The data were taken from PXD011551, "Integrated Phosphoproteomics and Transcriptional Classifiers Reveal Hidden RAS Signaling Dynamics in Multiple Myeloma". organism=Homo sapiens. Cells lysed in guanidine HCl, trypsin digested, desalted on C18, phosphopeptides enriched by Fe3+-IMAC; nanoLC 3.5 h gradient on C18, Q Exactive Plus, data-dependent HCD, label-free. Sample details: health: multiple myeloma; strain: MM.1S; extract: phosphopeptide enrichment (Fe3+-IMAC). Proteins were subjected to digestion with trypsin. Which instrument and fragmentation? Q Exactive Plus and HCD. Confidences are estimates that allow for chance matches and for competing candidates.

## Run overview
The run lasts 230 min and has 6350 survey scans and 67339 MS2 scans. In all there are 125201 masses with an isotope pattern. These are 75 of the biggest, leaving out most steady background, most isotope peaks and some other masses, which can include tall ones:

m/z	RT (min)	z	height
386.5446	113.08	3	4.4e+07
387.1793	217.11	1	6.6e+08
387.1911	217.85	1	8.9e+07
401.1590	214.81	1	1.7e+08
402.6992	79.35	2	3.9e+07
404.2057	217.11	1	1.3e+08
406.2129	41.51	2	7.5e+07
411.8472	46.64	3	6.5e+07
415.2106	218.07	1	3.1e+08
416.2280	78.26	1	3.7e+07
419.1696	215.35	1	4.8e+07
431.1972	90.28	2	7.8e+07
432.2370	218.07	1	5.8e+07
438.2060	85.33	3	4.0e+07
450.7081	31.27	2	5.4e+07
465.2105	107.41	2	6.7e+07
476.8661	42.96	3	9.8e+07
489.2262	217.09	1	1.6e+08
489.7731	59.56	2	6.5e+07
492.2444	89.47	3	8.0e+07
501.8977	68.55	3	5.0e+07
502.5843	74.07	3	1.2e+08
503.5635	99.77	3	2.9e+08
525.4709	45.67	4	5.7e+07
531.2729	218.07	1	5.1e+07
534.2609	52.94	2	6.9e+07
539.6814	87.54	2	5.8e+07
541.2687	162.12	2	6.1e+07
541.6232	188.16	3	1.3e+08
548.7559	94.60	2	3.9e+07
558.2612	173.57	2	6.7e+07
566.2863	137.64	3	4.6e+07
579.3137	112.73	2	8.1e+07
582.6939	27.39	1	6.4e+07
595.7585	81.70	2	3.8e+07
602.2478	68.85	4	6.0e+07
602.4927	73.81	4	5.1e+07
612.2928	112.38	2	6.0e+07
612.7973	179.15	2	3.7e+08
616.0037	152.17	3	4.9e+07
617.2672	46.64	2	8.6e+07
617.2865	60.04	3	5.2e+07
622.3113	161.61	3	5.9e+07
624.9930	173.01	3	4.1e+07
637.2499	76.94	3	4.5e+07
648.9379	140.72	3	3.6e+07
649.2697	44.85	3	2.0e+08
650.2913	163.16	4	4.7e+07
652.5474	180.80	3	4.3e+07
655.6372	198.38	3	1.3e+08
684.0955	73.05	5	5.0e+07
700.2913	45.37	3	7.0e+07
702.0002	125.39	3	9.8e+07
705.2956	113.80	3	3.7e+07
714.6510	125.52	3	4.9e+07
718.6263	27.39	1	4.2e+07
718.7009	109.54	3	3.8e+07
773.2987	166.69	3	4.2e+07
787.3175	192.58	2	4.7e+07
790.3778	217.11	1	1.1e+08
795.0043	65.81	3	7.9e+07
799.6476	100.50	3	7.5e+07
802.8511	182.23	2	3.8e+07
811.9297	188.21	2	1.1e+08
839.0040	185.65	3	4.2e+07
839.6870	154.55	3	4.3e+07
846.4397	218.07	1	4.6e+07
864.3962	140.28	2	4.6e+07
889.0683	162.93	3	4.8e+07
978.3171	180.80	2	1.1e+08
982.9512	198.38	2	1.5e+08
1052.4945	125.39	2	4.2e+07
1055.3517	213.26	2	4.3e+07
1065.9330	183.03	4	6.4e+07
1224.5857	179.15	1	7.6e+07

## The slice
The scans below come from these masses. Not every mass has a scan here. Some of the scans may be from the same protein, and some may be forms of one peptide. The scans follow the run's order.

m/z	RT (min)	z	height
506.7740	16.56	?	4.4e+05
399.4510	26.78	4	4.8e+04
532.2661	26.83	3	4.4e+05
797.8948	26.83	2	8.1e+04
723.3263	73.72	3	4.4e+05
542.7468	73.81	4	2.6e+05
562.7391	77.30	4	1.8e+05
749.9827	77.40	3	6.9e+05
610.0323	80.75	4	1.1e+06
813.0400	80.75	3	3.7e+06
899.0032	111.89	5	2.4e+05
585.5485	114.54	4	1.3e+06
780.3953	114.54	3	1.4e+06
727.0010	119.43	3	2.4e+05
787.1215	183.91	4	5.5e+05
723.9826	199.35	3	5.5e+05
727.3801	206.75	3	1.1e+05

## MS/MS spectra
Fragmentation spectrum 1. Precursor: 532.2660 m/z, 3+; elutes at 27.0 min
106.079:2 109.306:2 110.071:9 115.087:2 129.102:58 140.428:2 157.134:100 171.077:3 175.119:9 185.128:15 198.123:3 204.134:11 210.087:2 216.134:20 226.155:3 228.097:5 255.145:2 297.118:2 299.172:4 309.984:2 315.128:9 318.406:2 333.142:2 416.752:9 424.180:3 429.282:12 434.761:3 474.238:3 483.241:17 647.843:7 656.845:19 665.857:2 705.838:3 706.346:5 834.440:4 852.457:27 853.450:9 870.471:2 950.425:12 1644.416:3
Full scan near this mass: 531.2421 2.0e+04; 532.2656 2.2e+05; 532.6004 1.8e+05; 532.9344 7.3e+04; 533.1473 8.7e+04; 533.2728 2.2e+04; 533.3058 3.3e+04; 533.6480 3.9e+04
Peptide candidates: {"AIGSTSKPQES[+79.9663]PKGK": "90%"}
Source protein: DNA repair protein XRCC1 (XRCC1, P18887)
Assignments: 204.13 (y2); 429.28 (y4); 950.43 (y8); 705.84 (y13^2); 185.13 (b2); 870.47 (b9); 129.10 (y1-H2O); 656.85 (y13-H3PO4^2); 852.46 (b9-H2O); 853.45 (b9-NH3); 157.13 (a2); 198.12 (internal SK-H2O); 216.13 (internal SK); 226.16 (internal KP); 333.14 (internal GSTS)

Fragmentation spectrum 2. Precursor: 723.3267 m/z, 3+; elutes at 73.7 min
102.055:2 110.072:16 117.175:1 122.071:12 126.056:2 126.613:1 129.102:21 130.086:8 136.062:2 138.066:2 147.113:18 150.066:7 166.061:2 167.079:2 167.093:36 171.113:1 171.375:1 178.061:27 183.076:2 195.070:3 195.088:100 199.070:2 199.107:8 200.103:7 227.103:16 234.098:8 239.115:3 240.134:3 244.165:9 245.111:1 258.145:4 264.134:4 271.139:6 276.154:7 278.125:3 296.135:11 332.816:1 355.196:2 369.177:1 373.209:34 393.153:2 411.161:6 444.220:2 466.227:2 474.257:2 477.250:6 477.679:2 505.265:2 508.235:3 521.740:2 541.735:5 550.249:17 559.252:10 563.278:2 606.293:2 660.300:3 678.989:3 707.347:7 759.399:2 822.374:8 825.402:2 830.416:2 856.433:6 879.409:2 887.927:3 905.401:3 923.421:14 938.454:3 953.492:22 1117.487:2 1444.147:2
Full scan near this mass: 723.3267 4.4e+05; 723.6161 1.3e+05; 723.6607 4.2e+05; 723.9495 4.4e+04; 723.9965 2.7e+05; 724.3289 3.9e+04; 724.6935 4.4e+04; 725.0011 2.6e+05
Peptide candidates: {"GHTDTEGRPPS[+79.9663]PPPTSTPEK": "90%", "GHTDT[+79.9663]EGRPPSPPPTSTPEK": "5%"}
Source protein: Heat shock factor protein 1 (HSF1, Q00613)
Assignments under the best match: 147.11 (y1); 276.15 (y2); 373.21 (y3); 474.26 (y4); 856.43 (y8); 953.49 (y9); 477.25 (y9^2); 879.41 (y16^2); 195.09 (b2); 296.14 (b3); 411.16 (b4); 129.10 (y1-H2O); 130.09 (y1-NH3); 258.15 (y2-H2O); 355.20 (y3-H2O); 830.42 (y16-H3PO4^2); 887.93 (y17-H3PO4^2); 938.45 (y18-H3PO4^2); 278.13 (b3-H2O); 393.15 (b4-H2O); 559.25 (b11-H3PO4^2); 167.09 (a2); 171.11 (internal PT-CO); 199.11 (internal PT); 227.10 (internal PE); 239.12 (internal HT); 444.22 (internal TEGR); 102.06 (imm. E); 110.07 (imm. H)

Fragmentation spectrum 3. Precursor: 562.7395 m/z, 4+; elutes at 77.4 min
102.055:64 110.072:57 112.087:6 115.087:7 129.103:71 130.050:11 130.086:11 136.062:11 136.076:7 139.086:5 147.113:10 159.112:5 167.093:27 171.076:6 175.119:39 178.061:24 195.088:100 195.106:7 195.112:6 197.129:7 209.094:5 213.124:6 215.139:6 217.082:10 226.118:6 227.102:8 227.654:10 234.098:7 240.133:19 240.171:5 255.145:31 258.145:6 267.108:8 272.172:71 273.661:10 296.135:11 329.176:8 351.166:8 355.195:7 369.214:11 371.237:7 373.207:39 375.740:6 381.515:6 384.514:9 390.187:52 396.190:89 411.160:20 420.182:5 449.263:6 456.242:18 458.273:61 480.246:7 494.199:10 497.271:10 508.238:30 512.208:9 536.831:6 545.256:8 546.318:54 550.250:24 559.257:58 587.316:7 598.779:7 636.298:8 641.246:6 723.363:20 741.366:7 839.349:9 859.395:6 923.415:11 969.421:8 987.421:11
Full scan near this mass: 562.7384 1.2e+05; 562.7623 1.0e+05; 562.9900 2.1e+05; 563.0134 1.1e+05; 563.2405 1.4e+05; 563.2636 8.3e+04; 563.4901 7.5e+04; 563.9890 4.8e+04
Relative to scan 2, the neutral mass is about 79.97 Da heavier. Recurring here: scan 2's b2, b3, b4, y1 and y3.
Peptide candidates: {"GHTDTEGRPPS[+79.9663]PPPTST[+79.9663]PEK": "80%", "GHTDTEGRPPS[+79.9663]PPPT[+79.9663]STPEK": "10%", "GHTDTEGRPPS[+79.9663]PPPTS[+79.9663]TPEK": "10%"}
Source protein: Heat shock factor protein 1 (HSF1, Q00613)
Assignments under the best match: 147.11 (y1); 373.21 (y3); 839.35 (y7); 420.18 (y7^2); 195.09 (b2); 296.14 (b3); 411.16 (b4); 512.21 (b5); 641.25 (b6); 129.10 (y1-H2O); 130.09 (y1-NH3); 258.15 (y2-H2O); 355.20 (y3-H2O); 456.24 (y4-H3PO4); 741.37 (y7-H3PO4); 508.24 (y9-H2O^2); 494.20 (b5-H2O); 559.26 (b11-H3PO4^2); 167.09 (a2); 480.25 (internal PPPTS); 102.06 (imm. E); 110.07 (imm. H); 112.09 (imm. R-NH3)

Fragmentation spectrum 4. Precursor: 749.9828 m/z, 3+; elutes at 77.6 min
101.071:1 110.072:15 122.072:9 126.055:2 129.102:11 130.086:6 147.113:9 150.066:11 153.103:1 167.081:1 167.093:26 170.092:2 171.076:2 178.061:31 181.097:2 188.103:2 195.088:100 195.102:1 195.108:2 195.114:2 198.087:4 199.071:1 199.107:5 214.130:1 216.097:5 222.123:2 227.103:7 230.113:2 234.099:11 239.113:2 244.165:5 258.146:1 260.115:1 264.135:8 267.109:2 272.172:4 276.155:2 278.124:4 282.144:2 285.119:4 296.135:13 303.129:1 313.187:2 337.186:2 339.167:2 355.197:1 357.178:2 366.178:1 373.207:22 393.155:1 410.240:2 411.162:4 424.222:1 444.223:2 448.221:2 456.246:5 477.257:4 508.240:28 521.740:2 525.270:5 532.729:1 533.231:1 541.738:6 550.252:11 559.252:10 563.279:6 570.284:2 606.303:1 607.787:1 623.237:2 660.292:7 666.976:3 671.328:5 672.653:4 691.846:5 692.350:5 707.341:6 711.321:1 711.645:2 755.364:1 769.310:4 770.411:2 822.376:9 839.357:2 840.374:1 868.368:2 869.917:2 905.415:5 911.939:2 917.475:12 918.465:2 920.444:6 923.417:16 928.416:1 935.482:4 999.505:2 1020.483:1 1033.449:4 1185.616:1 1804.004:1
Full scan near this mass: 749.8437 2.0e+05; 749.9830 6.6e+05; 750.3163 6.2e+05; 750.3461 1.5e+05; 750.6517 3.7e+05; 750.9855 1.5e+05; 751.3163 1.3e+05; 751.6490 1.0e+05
Relative to scan 2, the neutral mass is about 79.97 Da heavier. Shared peaks include that scan's b2, b3, b4, y1, y2 and y3.
Peptide candidates: {"GHTDTEGRPPS[+79.9663]PPPTST[+79.9663]PEK": "70%", "GHTDTEGRPPS[+79.9663]PPPTS[+79.9663]TPEK": "10%", "GHTDTEGRPPS[+79.9663]PPPT[+79.9663]STPEK": "10%", "GHTDT[+79.9663]EGRPPSPPPTST[+79.9663]PEK": "5%"}
Source protein: Heat shock factor protein 1 (HSF1, Q00613)
Assignments under the best match: 147.11 (y1); 276.16 (y2); 373.21 (y3); 839.36 (y7); 195.09 (b2); 296.14 (b3); 411.16 (b4); 129.10 (y1-H2O); 130.09 (y1-NH3); 258.15 (y2-H2O); 355.20 (y3-H2O); 456.25 (y4-H3PO4); 935.48 (y9-H3PO4); 278.12 (b3-H2O); 393.16 (b4-H2O); 623.24 (b6-H2O); 559.25 (b11-H3PO4^2); 607.79 (b12-H3PO4^2); 755.36 (b15-H3PO4^2); 167.09 (a2); 181.10 (internal PT-H2O); 195.11 (internal PP); 199.11 (internal PT); 214.13 (internal GR); 227.10 (internal PE); 239.11 (internal HT); 444.22 (internal TEGR); 110.07 (imm. H)

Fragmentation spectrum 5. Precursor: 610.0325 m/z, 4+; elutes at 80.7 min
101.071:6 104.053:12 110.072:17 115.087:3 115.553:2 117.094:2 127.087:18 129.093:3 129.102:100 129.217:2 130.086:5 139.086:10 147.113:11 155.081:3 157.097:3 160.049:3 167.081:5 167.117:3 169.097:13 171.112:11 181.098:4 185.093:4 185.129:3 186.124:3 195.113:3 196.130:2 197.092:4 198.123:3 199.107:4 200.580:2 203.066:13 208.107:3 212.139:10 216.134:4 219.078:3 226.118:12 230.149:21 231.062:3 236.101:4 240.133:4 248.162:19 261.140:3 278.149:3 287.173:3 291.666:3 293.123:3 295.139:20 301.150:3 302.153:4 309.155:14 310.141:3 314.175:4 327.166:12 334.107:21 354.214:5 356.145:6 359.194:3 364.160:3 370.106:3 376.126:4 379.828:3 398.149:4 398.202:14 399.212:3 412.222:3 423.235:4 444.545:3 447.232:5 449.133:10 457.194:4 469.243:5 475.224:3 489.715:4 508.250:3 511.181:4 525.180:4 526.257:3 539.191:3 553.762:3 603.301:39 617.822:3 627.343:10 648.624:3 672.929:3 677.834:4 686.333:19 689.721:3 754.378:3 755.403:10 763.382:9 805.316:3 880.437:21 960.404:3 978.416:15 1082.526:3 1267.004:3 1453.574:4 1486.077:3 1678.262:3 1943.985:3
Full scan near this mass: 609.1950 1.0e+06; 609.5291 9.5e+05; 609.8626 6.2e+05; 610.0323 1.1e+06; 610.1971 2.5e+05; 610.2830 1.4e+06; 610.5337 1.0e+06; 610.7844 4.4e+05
Peptide candidates: {"TKPTQAAGPSS[+79.9663]PQKPPT[+79.9663]PEETK": "65%", "TKPTQAAGPS[+79.9663]SPQKPPT[+79.9663]PEETK": "25%"}
Source protein: DNA repair protein XRCC1 (XRCC1, P18887)
Assignments under the best match: 147.11 (y1); 248.16 (y2); 603.30 (y5); 302.15 (y5^2); 978.42 (y8); 489.72 (y8^2); 553.76 (y9^2); 444.55 (y11^3); 230.15 (b2); 627.34 (b6); 314.18 (b6^2); 755.40 (b8); 129.10 (y1-H2O); 130.09 (y1-NH3); 359.19 (y3-H2O); 686.33 (y6-H3PO4); 880.44 (y8-H3PO4); 960.40 (y8-H2O); 212.14 (b2-H2O); 226.12 (internal AGP); 301.15 (internal TQA); 309.16 (internal PTQ-H2O); 327.17 (internal PTQ); 354.21 (internal PQK); 356.15 (internal PEE); 376.13 (internal PPT[+79.9663]); 398.20 (internal PTQA); 457.19 (internal PEET); 469.24 (internal PTQAA); 526.26 (internal PTQAAG); 101.07 (imm. Q)

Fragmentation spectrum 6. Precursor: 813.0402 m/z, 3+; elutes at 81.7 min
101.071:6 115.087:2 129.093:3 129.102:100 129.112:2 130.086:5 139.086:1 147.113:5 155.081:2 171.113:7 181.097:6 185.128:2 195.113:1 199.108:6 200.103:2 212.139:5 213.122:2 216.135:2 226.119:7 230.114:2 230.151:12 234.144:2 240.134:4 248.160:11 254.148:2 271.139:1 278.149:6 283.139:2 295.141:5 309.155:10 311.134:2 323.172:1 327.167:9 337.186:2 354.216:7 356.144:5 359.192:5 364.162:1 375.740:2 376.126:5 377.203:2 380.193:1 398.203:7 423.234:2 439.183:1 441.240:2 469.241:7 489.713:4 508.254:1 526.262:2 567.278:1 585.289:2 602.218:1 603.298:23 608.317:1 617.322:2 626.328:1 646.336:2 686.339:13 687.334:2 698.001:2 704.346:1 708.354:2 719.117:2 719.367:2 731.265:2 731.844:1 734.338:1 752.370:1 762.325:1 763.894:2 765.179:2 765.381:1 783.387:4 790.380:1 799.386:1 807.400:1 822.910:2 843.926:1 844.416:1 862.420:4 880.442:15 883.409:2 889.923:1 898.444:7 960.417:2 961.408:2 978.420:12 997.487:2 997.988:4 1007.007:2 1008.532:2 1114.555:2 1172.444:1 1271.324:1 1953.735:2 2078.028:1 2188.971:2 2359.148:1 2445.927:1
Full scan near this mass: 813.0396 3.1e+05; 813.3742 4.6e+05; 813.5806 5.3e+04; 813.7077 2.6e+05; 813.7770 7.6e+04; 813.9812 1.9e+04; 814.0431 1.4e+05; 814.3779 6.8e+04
Peptide candidates: {"TKPTQAAGPSS[+79.9663]PQKPPT[+79.9663]PEETK": "70%", "TKPTQAAGPS[+79.9663]SPQKPPT[+79.9663]PEETK": "15%", "TKPT[+79.9663]QAAGPSSPQKPPT[+79.9663]PEETK": "5%"}
Source protein: DNA repair protein XRCC1 (XRCC1, P18887)
Assignments under the best match: 147.11 (y1); 248.16 (y2); 377.20 (y3); 603.30 (y5); 978.42 (y8); 489.71 (y8^2); 230.15 (b2); 129.10 (y1-H2O); 130.09 (y1-NH3); 359.19 (y3-H2O); 585.29 (y5-H2O); 686.34 (y6-H3PO4); 783.39 (y7-H3PO4); 880.44 (y8-H3PO4); 960.42 (y8-H2O); 1008.53 (y9-H3PO4); 212.14 (b2-H2O); 213.12 (b2-NH3); 200.10 (internal AAG); 226.12 (internal AGP); 271.14 (internal QAA); 309.16 (internal PTQ-H2O); 327.17 (internal PTQ); 354.22 (internal PQK); 356.14 (internal PEE); 376.13 (internal PPT[+79.9663]); 398.20 (internal PTQA); 469.24 (internal PTQAA); 526.26 (internal PTQAAG); 731.27 (internal PPT[+79.9663]PEE); 101.07 (imm. Q)

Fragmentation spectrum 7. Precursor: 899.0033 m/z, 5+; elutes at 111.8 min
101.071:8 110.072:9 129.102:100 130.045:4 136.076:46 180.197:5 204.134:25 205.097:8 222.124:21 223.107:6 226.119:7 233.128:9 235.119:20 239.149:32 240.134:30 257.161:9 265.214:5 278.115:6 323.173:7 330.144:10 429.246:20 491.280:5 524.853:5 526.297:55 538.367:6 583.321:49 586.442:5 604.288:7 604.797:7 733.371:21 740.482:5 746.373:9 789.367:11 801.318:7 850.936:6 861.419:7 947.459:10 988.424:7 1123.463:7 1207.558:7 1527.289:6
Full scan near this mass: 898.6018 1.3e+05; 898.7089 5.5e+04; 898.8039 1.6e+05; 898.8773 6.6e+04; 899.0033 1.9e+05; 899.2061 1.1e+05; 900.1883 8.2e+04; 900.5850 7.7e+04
Peptide candidates: none found

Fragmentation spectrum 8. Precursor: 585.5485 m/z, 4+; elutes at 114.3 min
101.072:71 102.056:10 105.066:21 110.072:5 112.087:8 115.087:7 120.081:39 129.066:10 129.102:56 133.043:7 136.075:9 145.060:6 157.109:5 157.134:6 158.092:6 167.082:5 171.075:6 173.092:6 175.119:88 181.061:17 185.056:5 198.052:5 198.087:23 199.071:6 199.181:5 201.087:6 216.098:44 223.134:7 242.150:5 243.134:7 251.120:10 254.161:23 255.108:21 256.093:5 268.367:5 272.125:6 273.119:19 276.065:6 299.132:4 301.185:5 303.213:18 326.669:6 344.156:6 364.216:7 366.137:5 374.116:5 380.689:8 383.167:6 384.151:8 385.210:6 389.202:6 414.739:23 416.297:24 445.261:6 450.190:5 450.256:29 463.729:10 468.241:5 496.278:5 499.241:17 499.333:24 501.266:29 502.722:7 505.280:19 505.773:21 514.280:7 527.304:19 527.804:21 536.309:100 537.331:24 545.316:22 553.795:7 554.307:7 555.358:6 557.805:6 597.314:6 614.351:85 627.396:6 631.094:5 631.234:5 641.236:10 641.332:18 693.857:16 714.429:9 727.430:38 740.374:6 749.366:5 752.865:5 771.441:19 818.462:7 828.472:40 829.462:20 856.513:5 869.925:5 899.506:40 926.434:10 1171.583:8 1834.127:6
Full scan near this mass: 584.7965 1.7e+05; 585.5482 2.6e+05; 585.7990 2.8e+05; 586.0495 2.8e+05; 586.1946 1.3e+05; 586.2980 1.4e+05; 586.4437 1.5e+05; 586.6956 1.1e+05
Peptide candidates: {"KTAAELLQSQGSQAGGSQT[+79.9663]LKR": "95%"}
Source protein: Septin-6 (SEPTIN6, Q14141)
Assignments: 175.12 (y1); 303.21 (y2); 416.30 (y3); 597.31 (y4); 926.43 (y8); 463.73 (y8^2); 499.24 (y9^2); 301.19 (b3); 501.27 (b5); 614.35 (b6); 727.43 (b7); 364.22 (b7^2); 157.11 (y1-H2O); 158.09 (y1-NH3); 499.33 (y4-H3PO4); 627.40 (y5-H3PO4); 714.43 (y6-H3PO4); 771.44 (y7-H3PO4); 828.47 (y8-H3PO4); 414.74 (y8-H3PO4^2); 899.51 (y9-H3PO4); 450.26 (y9-H3PO4^2); 514.28 (y10-H3PO4^2); 557.81 (y11-H3PO4^2); 693.86 (y14-H3PO4^2); 255.11 (internal SQG-H2O); 272.13 (internal AAE); 273.12 (internal SQG); 344.16 (internal QSQ); 385.21 (internal AAEL); 101.07 (imm. Q); 102.06 (imm. E); 112.09 (imm. R-NH3)

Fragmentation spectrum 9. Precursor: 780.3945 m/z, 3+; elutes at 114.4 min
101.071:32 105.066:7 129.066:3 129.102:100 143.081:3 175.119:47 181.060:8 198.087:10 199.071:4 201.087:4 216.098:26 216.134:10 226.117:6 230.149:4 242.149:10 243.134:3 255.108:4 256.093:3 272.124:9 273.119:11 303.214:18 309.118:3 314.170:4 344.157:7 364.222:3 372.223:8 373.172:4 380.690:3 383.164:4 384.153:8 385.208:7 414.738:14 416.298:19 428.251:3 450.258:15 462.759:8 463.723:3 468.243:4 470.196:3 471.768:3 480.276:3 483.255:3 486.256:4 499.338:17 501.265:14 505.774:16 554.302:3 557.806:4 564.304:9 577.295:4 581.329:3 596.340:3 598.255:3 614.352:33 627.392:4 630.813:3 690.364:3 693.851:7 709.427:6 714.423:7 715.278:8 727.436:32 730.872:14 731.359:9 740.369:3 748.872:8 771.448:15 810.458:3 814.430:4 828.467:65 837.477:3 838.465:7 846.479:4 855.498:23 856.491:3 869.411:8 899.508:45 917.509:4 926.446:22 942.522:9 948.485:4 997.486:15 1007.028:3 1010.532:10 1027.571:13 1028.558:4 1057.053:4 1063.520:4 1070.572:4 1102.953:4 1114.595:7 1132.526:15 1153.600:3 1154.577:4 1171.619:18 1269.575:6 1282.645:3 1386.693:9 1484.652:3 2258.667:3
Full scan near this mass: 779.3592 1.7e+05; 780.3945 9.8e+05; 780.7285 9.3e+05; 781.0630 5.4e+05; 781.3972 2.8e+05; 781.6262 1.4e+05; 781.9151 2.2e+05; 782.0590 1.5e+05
The same neutral mass as scan 8, in a different charge state and at about the same time. The peaks in common include that scan's b6, b7, b7^2, y1, y2, y3, y8 and y8^2.
Peptide candidates: {"KTAAELLQSQGSQAGGSQT[+79.9663]LKR": "95%"}
Source protein: Septin-6 (SEPTIN6, Q14141)
Assignments: 175.12 (y1); 303.21 (y2); 416.30 (y3); 869.41 (y7); 926.45 (y8); 463.72 (y8^2); 997.49 (y9); 1269.58 (y12); 230.15 (b2); 372.22 (b4); 501.27 (b5); 614.35 (b6); 727.44 (b7); 364.22 (b7^2); 855.50 (b8); 428.25 (b8^2); 942.52 (b9); 471.77 (b9^2); 1070.57 (b10); 564.30 (b11^2); 499.34 (y4-H3PO4); 627.39 (y5-H3PO4); 714.42 (y6-H3PO4); 771.45 (y7-H3PO4); 828.47 (y8-H3PO4); 414.74 (y8-H3PO4^2); 899.51 (y9-H3PO4); 450.26 (y9-H3PO4^2); 1027.57 (y10-H3PO4); 1114.60 (y11-H3PO4); 557.81 (y11-H3PO4^2); 1171.62 (y12-H3PO4); 1386.69 (y14-H3PO4); 693.85 (y14-H3PO4^2); 814.43 (y16-H3PO4^2); 1057.05 (y21-H3PO4^2); 483.26 (b5-H2O); 596.34 (b6-H2O); 709.43 (b7-H2O); 837.48 (b8-H2O); 838.47 (b8-NH3); 462.76 (b9-H2O^2); 129.07 (internal AG); 143.08 (internal AA); 198.09 (internal QS-H2O); 201.09 (internal AE); 216.10 (internal QS); 242.15 (internal LQ); 243.13 (internal EL); 255.11 (internal SQG-H2O); 272.12 (internal AAE); 273.12 (internal SQG); 314.17 (internal AEL); 344.16 (internal QSQ); 373.17 (internal TAAE); 385.21 (internal AAEL); 101.07 (imm. Q)

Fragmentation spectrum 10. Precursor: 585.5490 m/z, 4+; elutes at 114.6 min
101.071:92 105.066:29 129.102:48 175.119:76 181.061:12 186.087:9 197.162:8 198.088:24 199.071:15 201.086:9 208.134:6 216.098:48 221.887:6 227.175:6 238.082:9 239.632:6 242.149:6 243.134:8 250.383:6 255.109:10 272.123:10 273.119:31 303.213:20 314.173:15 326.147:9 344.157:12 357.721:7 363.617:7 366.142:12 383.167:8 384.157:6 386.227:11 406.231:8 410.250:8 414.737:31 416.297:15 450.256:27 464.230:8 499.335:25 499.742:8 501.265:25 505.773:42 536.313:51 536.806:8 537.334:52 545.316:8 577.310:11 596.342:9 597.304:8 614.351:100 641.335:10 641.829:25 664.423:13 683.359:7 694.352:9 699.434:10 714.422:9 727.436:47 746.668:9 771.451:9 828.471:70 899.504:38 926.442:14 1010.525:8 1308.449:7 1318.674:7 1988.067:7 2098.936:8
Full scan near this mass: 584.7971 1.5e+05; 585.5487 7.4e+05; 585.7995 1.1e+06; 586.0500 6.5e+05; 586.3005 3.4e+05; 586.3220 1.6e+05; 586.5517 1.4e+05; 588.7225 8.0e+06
The same precursor as scan 8 and at about the same time. Shared peaks include that scan's b5, b6, b7, y1, y2, y3, y4 and y8.
Peptide candidates: {"KTAAELLQSQGSQAGGSQT[+79.9663]LKR": "95%"}
Source protein: Septin-6 (SEPTIN6, Q14141)
Assignments: 175.12 (y1); 303.21 (y2); 416.30 (y3); 597.30 (y4); 926.44 (y8); 501.27 (b5); 614.35 (b6); 727.44 (b7); 499.34 (y4-H3PO4); 714.42 (y6-H3PO4); 357.72 (y6-H3PO4^2); 771.45 (y7-H3PO4); 386.23 (y7-H3PO4^2); 828.47 (y8-H3PO4); 414.74 (y8-H3PO4^2); 899.50 (y9-H3PO4); 450.26 (y9-H3PO4^2); 596.34 (b6-H2O); 699.43 (a7); 186.09 (internal QG); 198.09 (internal QS-H2O); 201.09 (internal AE); 216.10 (internal QS); 227.18 (internal LL); 242.15 (internal LQ); 243.13 (internal EL); 255.11 (internal SQG-H2O); 272.12 (internal AAE); 273.12 (internal SQG); 314.17 (internal AEL); 326.15 (internal QSQ-H2O); 344.16 (internal QSQ); 101.07 (imm. Q)

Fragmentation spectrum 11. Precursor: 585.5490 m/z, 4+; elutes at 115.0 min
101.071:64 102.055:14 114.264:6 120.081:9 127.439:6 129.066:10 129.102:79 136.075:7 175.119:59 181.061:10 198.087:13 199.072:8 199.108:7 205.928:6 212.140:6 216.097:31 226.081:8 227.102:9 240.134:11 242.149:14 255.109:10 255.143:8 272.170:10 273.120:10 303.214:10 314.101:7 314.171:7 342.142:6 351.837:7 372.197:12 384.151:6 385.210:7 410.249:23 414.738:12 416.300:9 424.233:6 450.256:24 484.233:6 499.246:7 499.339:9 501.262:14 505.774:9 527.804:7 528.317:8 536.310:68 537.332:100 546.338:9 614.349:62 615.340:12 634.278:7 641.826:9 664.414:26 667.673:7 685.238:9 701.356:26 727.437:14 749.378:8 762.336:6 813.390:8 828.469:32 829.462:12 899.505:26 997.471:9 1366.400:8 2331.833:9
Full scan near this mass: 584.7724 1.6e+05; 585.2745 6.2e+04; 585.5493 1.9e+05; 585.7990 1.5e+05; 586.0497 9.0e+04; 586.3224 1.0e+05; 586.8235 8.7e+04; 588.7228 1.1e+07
Same precursor as scan 10 and at about the same time. The peaks in common include scan 10's b5, b6, b7, y1, y2 and y3.
Peptide candidates: {"KTAAELLQSQGSQAGGSQT[+79.9663]LKR": "65%", "KTAAELLQSQGSQAGGS[+79.9663]QTLKR": "20%"}
Source protein: Septin-6 (SEPTIN6, Q14141)
Assignments under the best match: 175.12 (y1); 303.21 (y2); 416.30 (y3); 997.47 (y9); 499.25 (y9^2); 501.26 (b5); 614.35 (b6); 727.44 (b7); 499.34 (y4-H3PO4); 828.47 (y8-H3PO4); 414.74 (y8-H3PO4^2); 899.51 (y9-H3PO4); 450.26 (y9-H3PO4^2); 212.14 (b2-H2O); 484.23 (b5-NH3); 255.11 (internal SQG-H2O); 273.12 (internal SQG); 314.17 (internal AEL); 385.21 (internal AAEL); 101.07 (imm. Q); 102.06 (imm. E)

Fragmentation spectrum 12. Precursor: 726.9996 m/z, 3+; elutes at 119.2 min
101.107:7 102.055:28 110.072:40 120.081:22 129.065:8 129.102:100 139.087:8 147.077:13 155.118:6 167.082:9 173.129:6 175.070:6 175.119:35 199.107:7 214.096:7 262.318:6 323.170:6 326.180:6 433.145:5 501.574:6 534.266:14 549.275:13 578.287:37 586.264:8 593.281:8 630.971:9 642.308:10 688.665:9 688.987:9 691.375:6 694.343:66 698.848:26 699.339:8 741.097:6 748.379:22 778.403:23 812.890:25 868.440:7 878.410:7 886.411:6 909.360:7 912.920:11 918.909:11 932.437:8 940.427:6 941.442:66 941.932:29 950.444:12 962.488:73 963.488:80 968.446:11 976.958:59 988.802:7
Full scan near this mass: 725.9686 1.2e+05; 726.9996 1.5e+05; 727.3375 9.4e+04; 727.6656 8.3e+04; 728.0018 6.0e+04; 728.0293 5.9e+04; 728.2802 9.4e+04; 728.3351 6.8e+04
Peptide candidates: {"KAGS[+79.9663]MEVLSETSSSRPGGYR": "99%"}
Source protein: Inositol hexakisphosphate and diphosphoinositol-pentakisphosphate kinase 1 (PPIP5K1, Q6PFW1)
Assignments: 175.12 (y1); 549.28 (y5); 534.27 (y10^2); 642.31 (y12^2); 698.85 (y13^2); 748.38 (y14^2); 812.89 (y15^2); 878.41 (y16^2); 912.92 (y17-H3PO4^2); 941.44 (y18-H3PO4^2); 976.96 (y19-H3PO4^2); 120.08 (b3-H2O^2); 326.18 (b4-H3PO4); 586.26 (b6-H3PO4); 101.11 (a1); 694.34 (parent-H3PO4^3); 102.06 (imm. E)

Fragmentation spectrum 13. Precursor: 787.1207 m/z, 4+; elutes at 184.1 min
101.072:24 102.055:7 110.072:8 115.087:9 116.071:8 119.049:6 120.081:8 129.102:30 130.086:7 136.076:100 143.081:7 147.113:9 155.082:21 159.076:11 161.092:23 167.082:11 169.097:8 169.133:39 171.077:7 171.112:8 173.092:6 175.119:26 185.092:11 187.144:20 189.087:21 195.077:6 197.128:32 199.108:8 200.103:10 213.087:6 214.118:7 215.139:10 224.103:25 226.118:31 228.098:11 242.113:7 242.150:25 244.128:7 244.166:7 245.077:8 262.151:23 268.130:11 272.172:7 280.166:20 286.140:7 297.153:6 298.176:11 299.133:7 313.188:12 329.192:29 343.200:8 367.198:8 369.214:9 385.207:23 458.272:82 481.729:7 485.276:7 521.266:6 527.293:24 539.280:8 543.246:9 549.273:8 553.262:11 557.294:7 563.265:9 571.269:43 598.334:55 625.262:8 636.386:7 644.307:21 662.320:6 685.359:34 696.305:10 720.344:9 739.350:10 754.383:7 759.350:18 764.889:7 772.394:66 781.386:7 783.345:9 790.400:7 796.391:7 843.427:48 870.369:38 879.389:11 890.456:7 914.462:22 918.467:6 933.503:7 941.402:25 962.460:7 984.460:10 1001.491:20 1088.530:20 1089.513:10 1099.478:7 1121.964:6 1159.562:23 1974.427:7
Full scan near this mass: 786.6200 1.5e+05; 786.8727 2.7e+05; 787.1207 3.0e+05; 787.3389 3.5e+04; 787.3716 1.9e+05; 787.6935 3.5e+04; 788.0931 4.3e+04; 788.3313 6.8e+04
Peptide candidates: {"TSPVTASDPAGPSYAAATLQASSAASSAS[+79.9663]PVSR selected as M+2": "99%"}
Source protein: DNA repair protein XRCC1 (XRCC1, P18887)
Assignments: 175.12 (y1); 262.15 (y2); 458.27 (y4); 625.26 (y5); 696.31 (y6); 783.35 (y7); 870.37 (y8); 941.40 (y9); 1099.48 (y11); 189.09 (b2); 286.14 (b3); 385.21 (b4); 557.29 (b6); 759.35 (b8); 984.46 (b11); 527.29 (y5-H3PO4); 598.33 (y6-H3PO4); 685.36 (y7-H3PO4); 772.39 (y8-H3PO4); 843.43 (y9-H3PO4); 914.46 (y10-H3PO4); 1001.49 (y11-H3PO4); 1088.53 (y12-H3PO4); 1159.56 (y13-H3PO4); 644.31 (y14-H3PO4^2); 171.08 (b2-H2O); 268.13 (b3-H2O); 367.20 (b4-H2O); 539.28 (b6-H2O); 161.09 (a2); 115.09 (internal AA-CO); 143.08 (internal AA); 155.08 (internal GP); 159.08 (internal AS); 167.08 (internal SP-H2O); 169.10 (internal PA); 169.13 (internal PV-CO); 173.09 (internal TA); 185.09 (internal SP); 187.14 (internal TL-CO); 197.13 (internal PV); 200.10 (internal QA); 213.09 (internal DP); 214.12 (internal AAA); 215.14 (internal TL); 224.10 (internal GPS-H2O); 226.12 (internal PAG); 242.11 (internal GPS); 242.15 (internal LQ); 244.13 (internal AAT); 280.17 (internal PVT-H2O); 298.18 (internal PVT); 313.19 (internal LQA); 369.21 (internal PVTA); 571.27 (internal PVTASD); 101.07 (imm. Q); 136.08 (imm. Y)

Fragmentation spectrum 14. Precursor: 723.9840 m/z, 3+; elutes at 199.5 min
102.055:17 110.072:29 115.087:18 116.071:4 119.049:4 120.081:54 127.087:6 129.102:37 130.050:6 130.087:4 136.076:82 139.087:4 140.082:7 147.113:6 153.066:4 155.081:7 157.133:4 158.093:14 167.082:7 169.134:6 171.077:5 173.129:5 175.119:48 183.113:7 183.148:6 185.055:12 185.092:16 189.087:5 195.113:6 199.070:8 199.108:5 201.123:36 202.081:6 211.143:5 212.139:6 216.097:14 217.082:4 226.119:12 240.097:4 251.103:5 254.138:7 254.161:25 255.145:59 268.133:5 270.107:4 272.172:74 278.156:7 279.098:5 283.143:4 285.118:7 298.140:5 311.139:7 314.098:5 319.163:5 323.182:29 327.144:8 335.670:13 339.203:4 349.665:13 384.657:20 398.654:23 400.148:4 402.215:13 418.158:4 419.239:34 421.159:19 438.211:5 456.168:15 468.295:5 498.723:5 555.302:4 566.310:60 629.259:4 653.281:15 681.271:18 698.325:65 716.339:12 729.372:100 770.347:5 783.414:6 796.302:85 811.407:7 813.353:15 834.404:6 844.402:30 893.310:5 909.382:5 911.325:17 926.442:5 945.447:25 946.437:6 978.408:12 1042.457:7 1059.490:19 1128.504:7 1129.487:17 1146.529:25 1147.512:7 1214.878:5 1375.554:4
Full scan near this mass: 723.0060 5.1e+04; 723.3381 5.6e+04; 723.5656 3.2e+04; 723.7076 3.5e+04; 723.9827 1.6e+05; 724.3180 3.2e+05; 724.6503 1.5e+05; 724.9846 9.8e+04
Peptide candidates: {"DPRS[+79.9663]PYDISNTDYFFPR": "99%"}
Source protein: Interleukin-6 receptor subunit alpha (IL6R, P08887)
Assignments: 175.12 (y1); 272.17 (y2); 419.24 (y3); 566.31 (y4); 729.37 (y5); 844.40 (y6); 945.45 (y7); 1059.49 (y8); 1146.53 (y9); 796.30 (b6); 398.65 (b6^2); 911.33 (b7); 456.17 (b7^2); 158.09 (y1-NH3); 254.16 (y2-H2O); 255.15 (y2-NH3); 402.22 (y3-NH3); 1042.46 (y8-NH3); 1128.50 (y9-H2O); 1129.49 (y9-NH3); 438.21 (b4-H3PO4); 268.13 (b5-H3PO4^2); 698.33 (b6-H3PO4); 349.67 (b6-H3PO4^2); 813.35 (b7-H3PO4); 926.44 (b8-H3PO4); 185.09 (a2); 173.13 (internal IS-CO); 183.11 (internal IS-H2O); 189.09 (internal TD-CO); 199.07 (internal TD-H2O); 201.12 (internal IS); 202.08 (internal SN); 216.10 (internal NT); 217.08 (internal TD); 251.10 (internal YD-CO); 279.10 (internal YD); 283.14 (internal YF-CO); 311.14 (internal YF); 418.16 (internal SNTD); 421.16 (internal PRS[+79.9663]); 681.27 (internal PRS[+79.9663]PY); 120.08 (imm. F); 136.08 (imm. Y)

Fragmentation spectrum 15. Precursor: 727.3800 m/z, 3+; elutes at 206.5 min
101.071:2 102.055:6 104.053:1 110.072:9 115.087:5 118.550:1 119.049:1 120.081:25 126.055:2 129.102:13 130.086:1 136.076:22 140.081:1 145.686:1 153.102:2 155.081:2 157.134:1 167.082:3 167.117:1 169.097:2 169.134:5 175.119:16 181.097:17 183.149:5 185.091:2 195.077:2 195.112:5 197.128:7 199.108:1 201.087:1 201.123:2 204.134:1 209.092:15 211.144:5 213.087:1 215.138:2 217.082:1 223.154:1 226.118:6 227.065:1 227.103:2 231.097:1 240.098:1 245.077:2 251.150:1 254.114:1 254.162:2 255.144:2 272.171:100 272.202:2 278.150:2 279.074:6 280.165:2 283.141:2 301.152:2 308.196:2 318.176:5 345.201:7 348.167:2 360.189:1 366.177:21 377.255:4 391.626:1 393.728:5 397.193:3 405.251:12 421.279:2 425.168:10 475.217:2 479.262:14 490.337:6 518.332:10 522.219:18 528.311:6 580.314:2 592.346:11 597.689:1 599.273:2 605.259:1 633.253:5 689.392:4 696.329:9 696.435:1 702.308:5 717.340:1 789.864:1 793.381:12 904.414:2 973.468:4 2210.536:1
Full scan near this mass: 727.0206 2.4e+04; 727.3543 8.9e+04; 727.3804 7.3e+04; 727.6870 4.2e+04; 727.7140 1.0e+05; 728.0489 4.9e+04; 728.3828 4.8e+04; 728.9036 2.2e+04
Peptide candidates: {"DLHILPPPLIPT[+79.9663]PPPDDPR": "99%"}
Source protein: Sorting nexin-15 (SNX15, Q9NRS6)
Assignments: 175.12 (y1); 272.17 (y2); 599.27 (y5); 696.33 (y6); 793.38 (y7); 397.19 (y7^2); 366.18 (b3); 479.26 (b4); 592.35 (b5); 689.39 (b6); 345.20 (b6^2); 393.73 (b7^2); 254.16 (y2-H2O); 255.14 (y2-NH3); 973.47 (y9-H3PO4); 348.17 (b3-H2O); 201.12 (a2); 167.12 (internal PP-CO); 183.15 (internal LP-CO); 185.09 (internal PD-CO); 195.11 (internal PP); 211.14 (internal LP); 213.09 (internal PD); 223.15 (internal LH-CO); 251.15 (internal LH); 279.07 (internal PT[+79.9663]); 308.20 (internal LPP); 405.25 (internal LPPP); 421.28 (internal ILPP); 425.17 (internal PPDD); 518.33 (internal PPPLI); 522.22 (internal PPPDD); 110.07 (imm. H)

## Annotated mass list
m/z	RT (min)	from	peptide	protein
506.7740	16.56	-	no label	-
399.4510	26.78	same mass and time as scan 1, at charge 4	AIGSTSKPQES[+79.9663]PKGK	XRCC1
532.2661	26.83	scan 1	AIGSTSKPQES[+79.9663]PKGK	XRCC1
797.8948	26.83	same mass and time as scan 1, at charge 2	AIGSTSKPQES[+79.9663]PKGK	XRCC1
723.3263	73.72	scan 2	GHTDTEGRPPS[+79.9663]PPPTSTPEK (site uncertain)	HSF1
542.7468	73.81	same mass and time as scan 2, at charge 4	GHTDTEGRPPS[+79.9663]PPPTSTPEK (site uncertain)	HSF1
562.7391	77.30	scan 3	GHTDTEGRPPS[+79.9663]PPPTST[+79.9663]PEK (site uncertain)	HSF1
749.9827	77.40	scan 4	GHTDTEGRPPS[+79.9663]PPPTST[+79.9663]PEK (site uncertain)	HSF1
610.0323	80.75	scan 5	TKPTQAAGPSS[+79.9663]PQKPPT[+79.9663]PEETK (site uncertain)	XRCC1
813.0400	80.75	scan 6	TKPTQAAGPSS[+79.9663]PQKPPT[+79.9663]PEETK (site uncertain)	XRCC1
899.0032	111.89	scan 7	no label	-
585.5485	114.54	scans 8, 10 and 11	KTAAELLQSQGSQAGGSQT[+79.9663]LKR	SEPTIN6
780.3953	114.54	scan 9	KTAAELLQSQGSQAGGSQT[+79.9663]LKR	SEPTIN6
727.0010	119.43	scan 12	KAGS[+79.9663]MEVLSETSSSRPGGYR	PPIP5K1
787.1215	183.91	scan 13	TSPVTASDPAGPSYAAATLQASSAASSAS[+79.9663]PVSR selected as M+2	XRCC1
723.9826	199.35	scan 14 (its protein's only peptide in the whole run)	DPRS[+79.9663]PYDISNTDYFFPR	IL6R (rests on one peptide)
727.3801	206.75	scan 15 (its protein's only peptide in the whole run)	DLHILPPPLIPT[+79.9663]PPPDDPR	SNX15 (rests on one peptide)

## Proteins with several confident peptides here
- Scans 1, 5, 6 and 13: 3 peptides of DNA repair protein XRCC1 (XRCC1, P18887). These scans cover residues 198-245 and 437-458 of its 633 residues.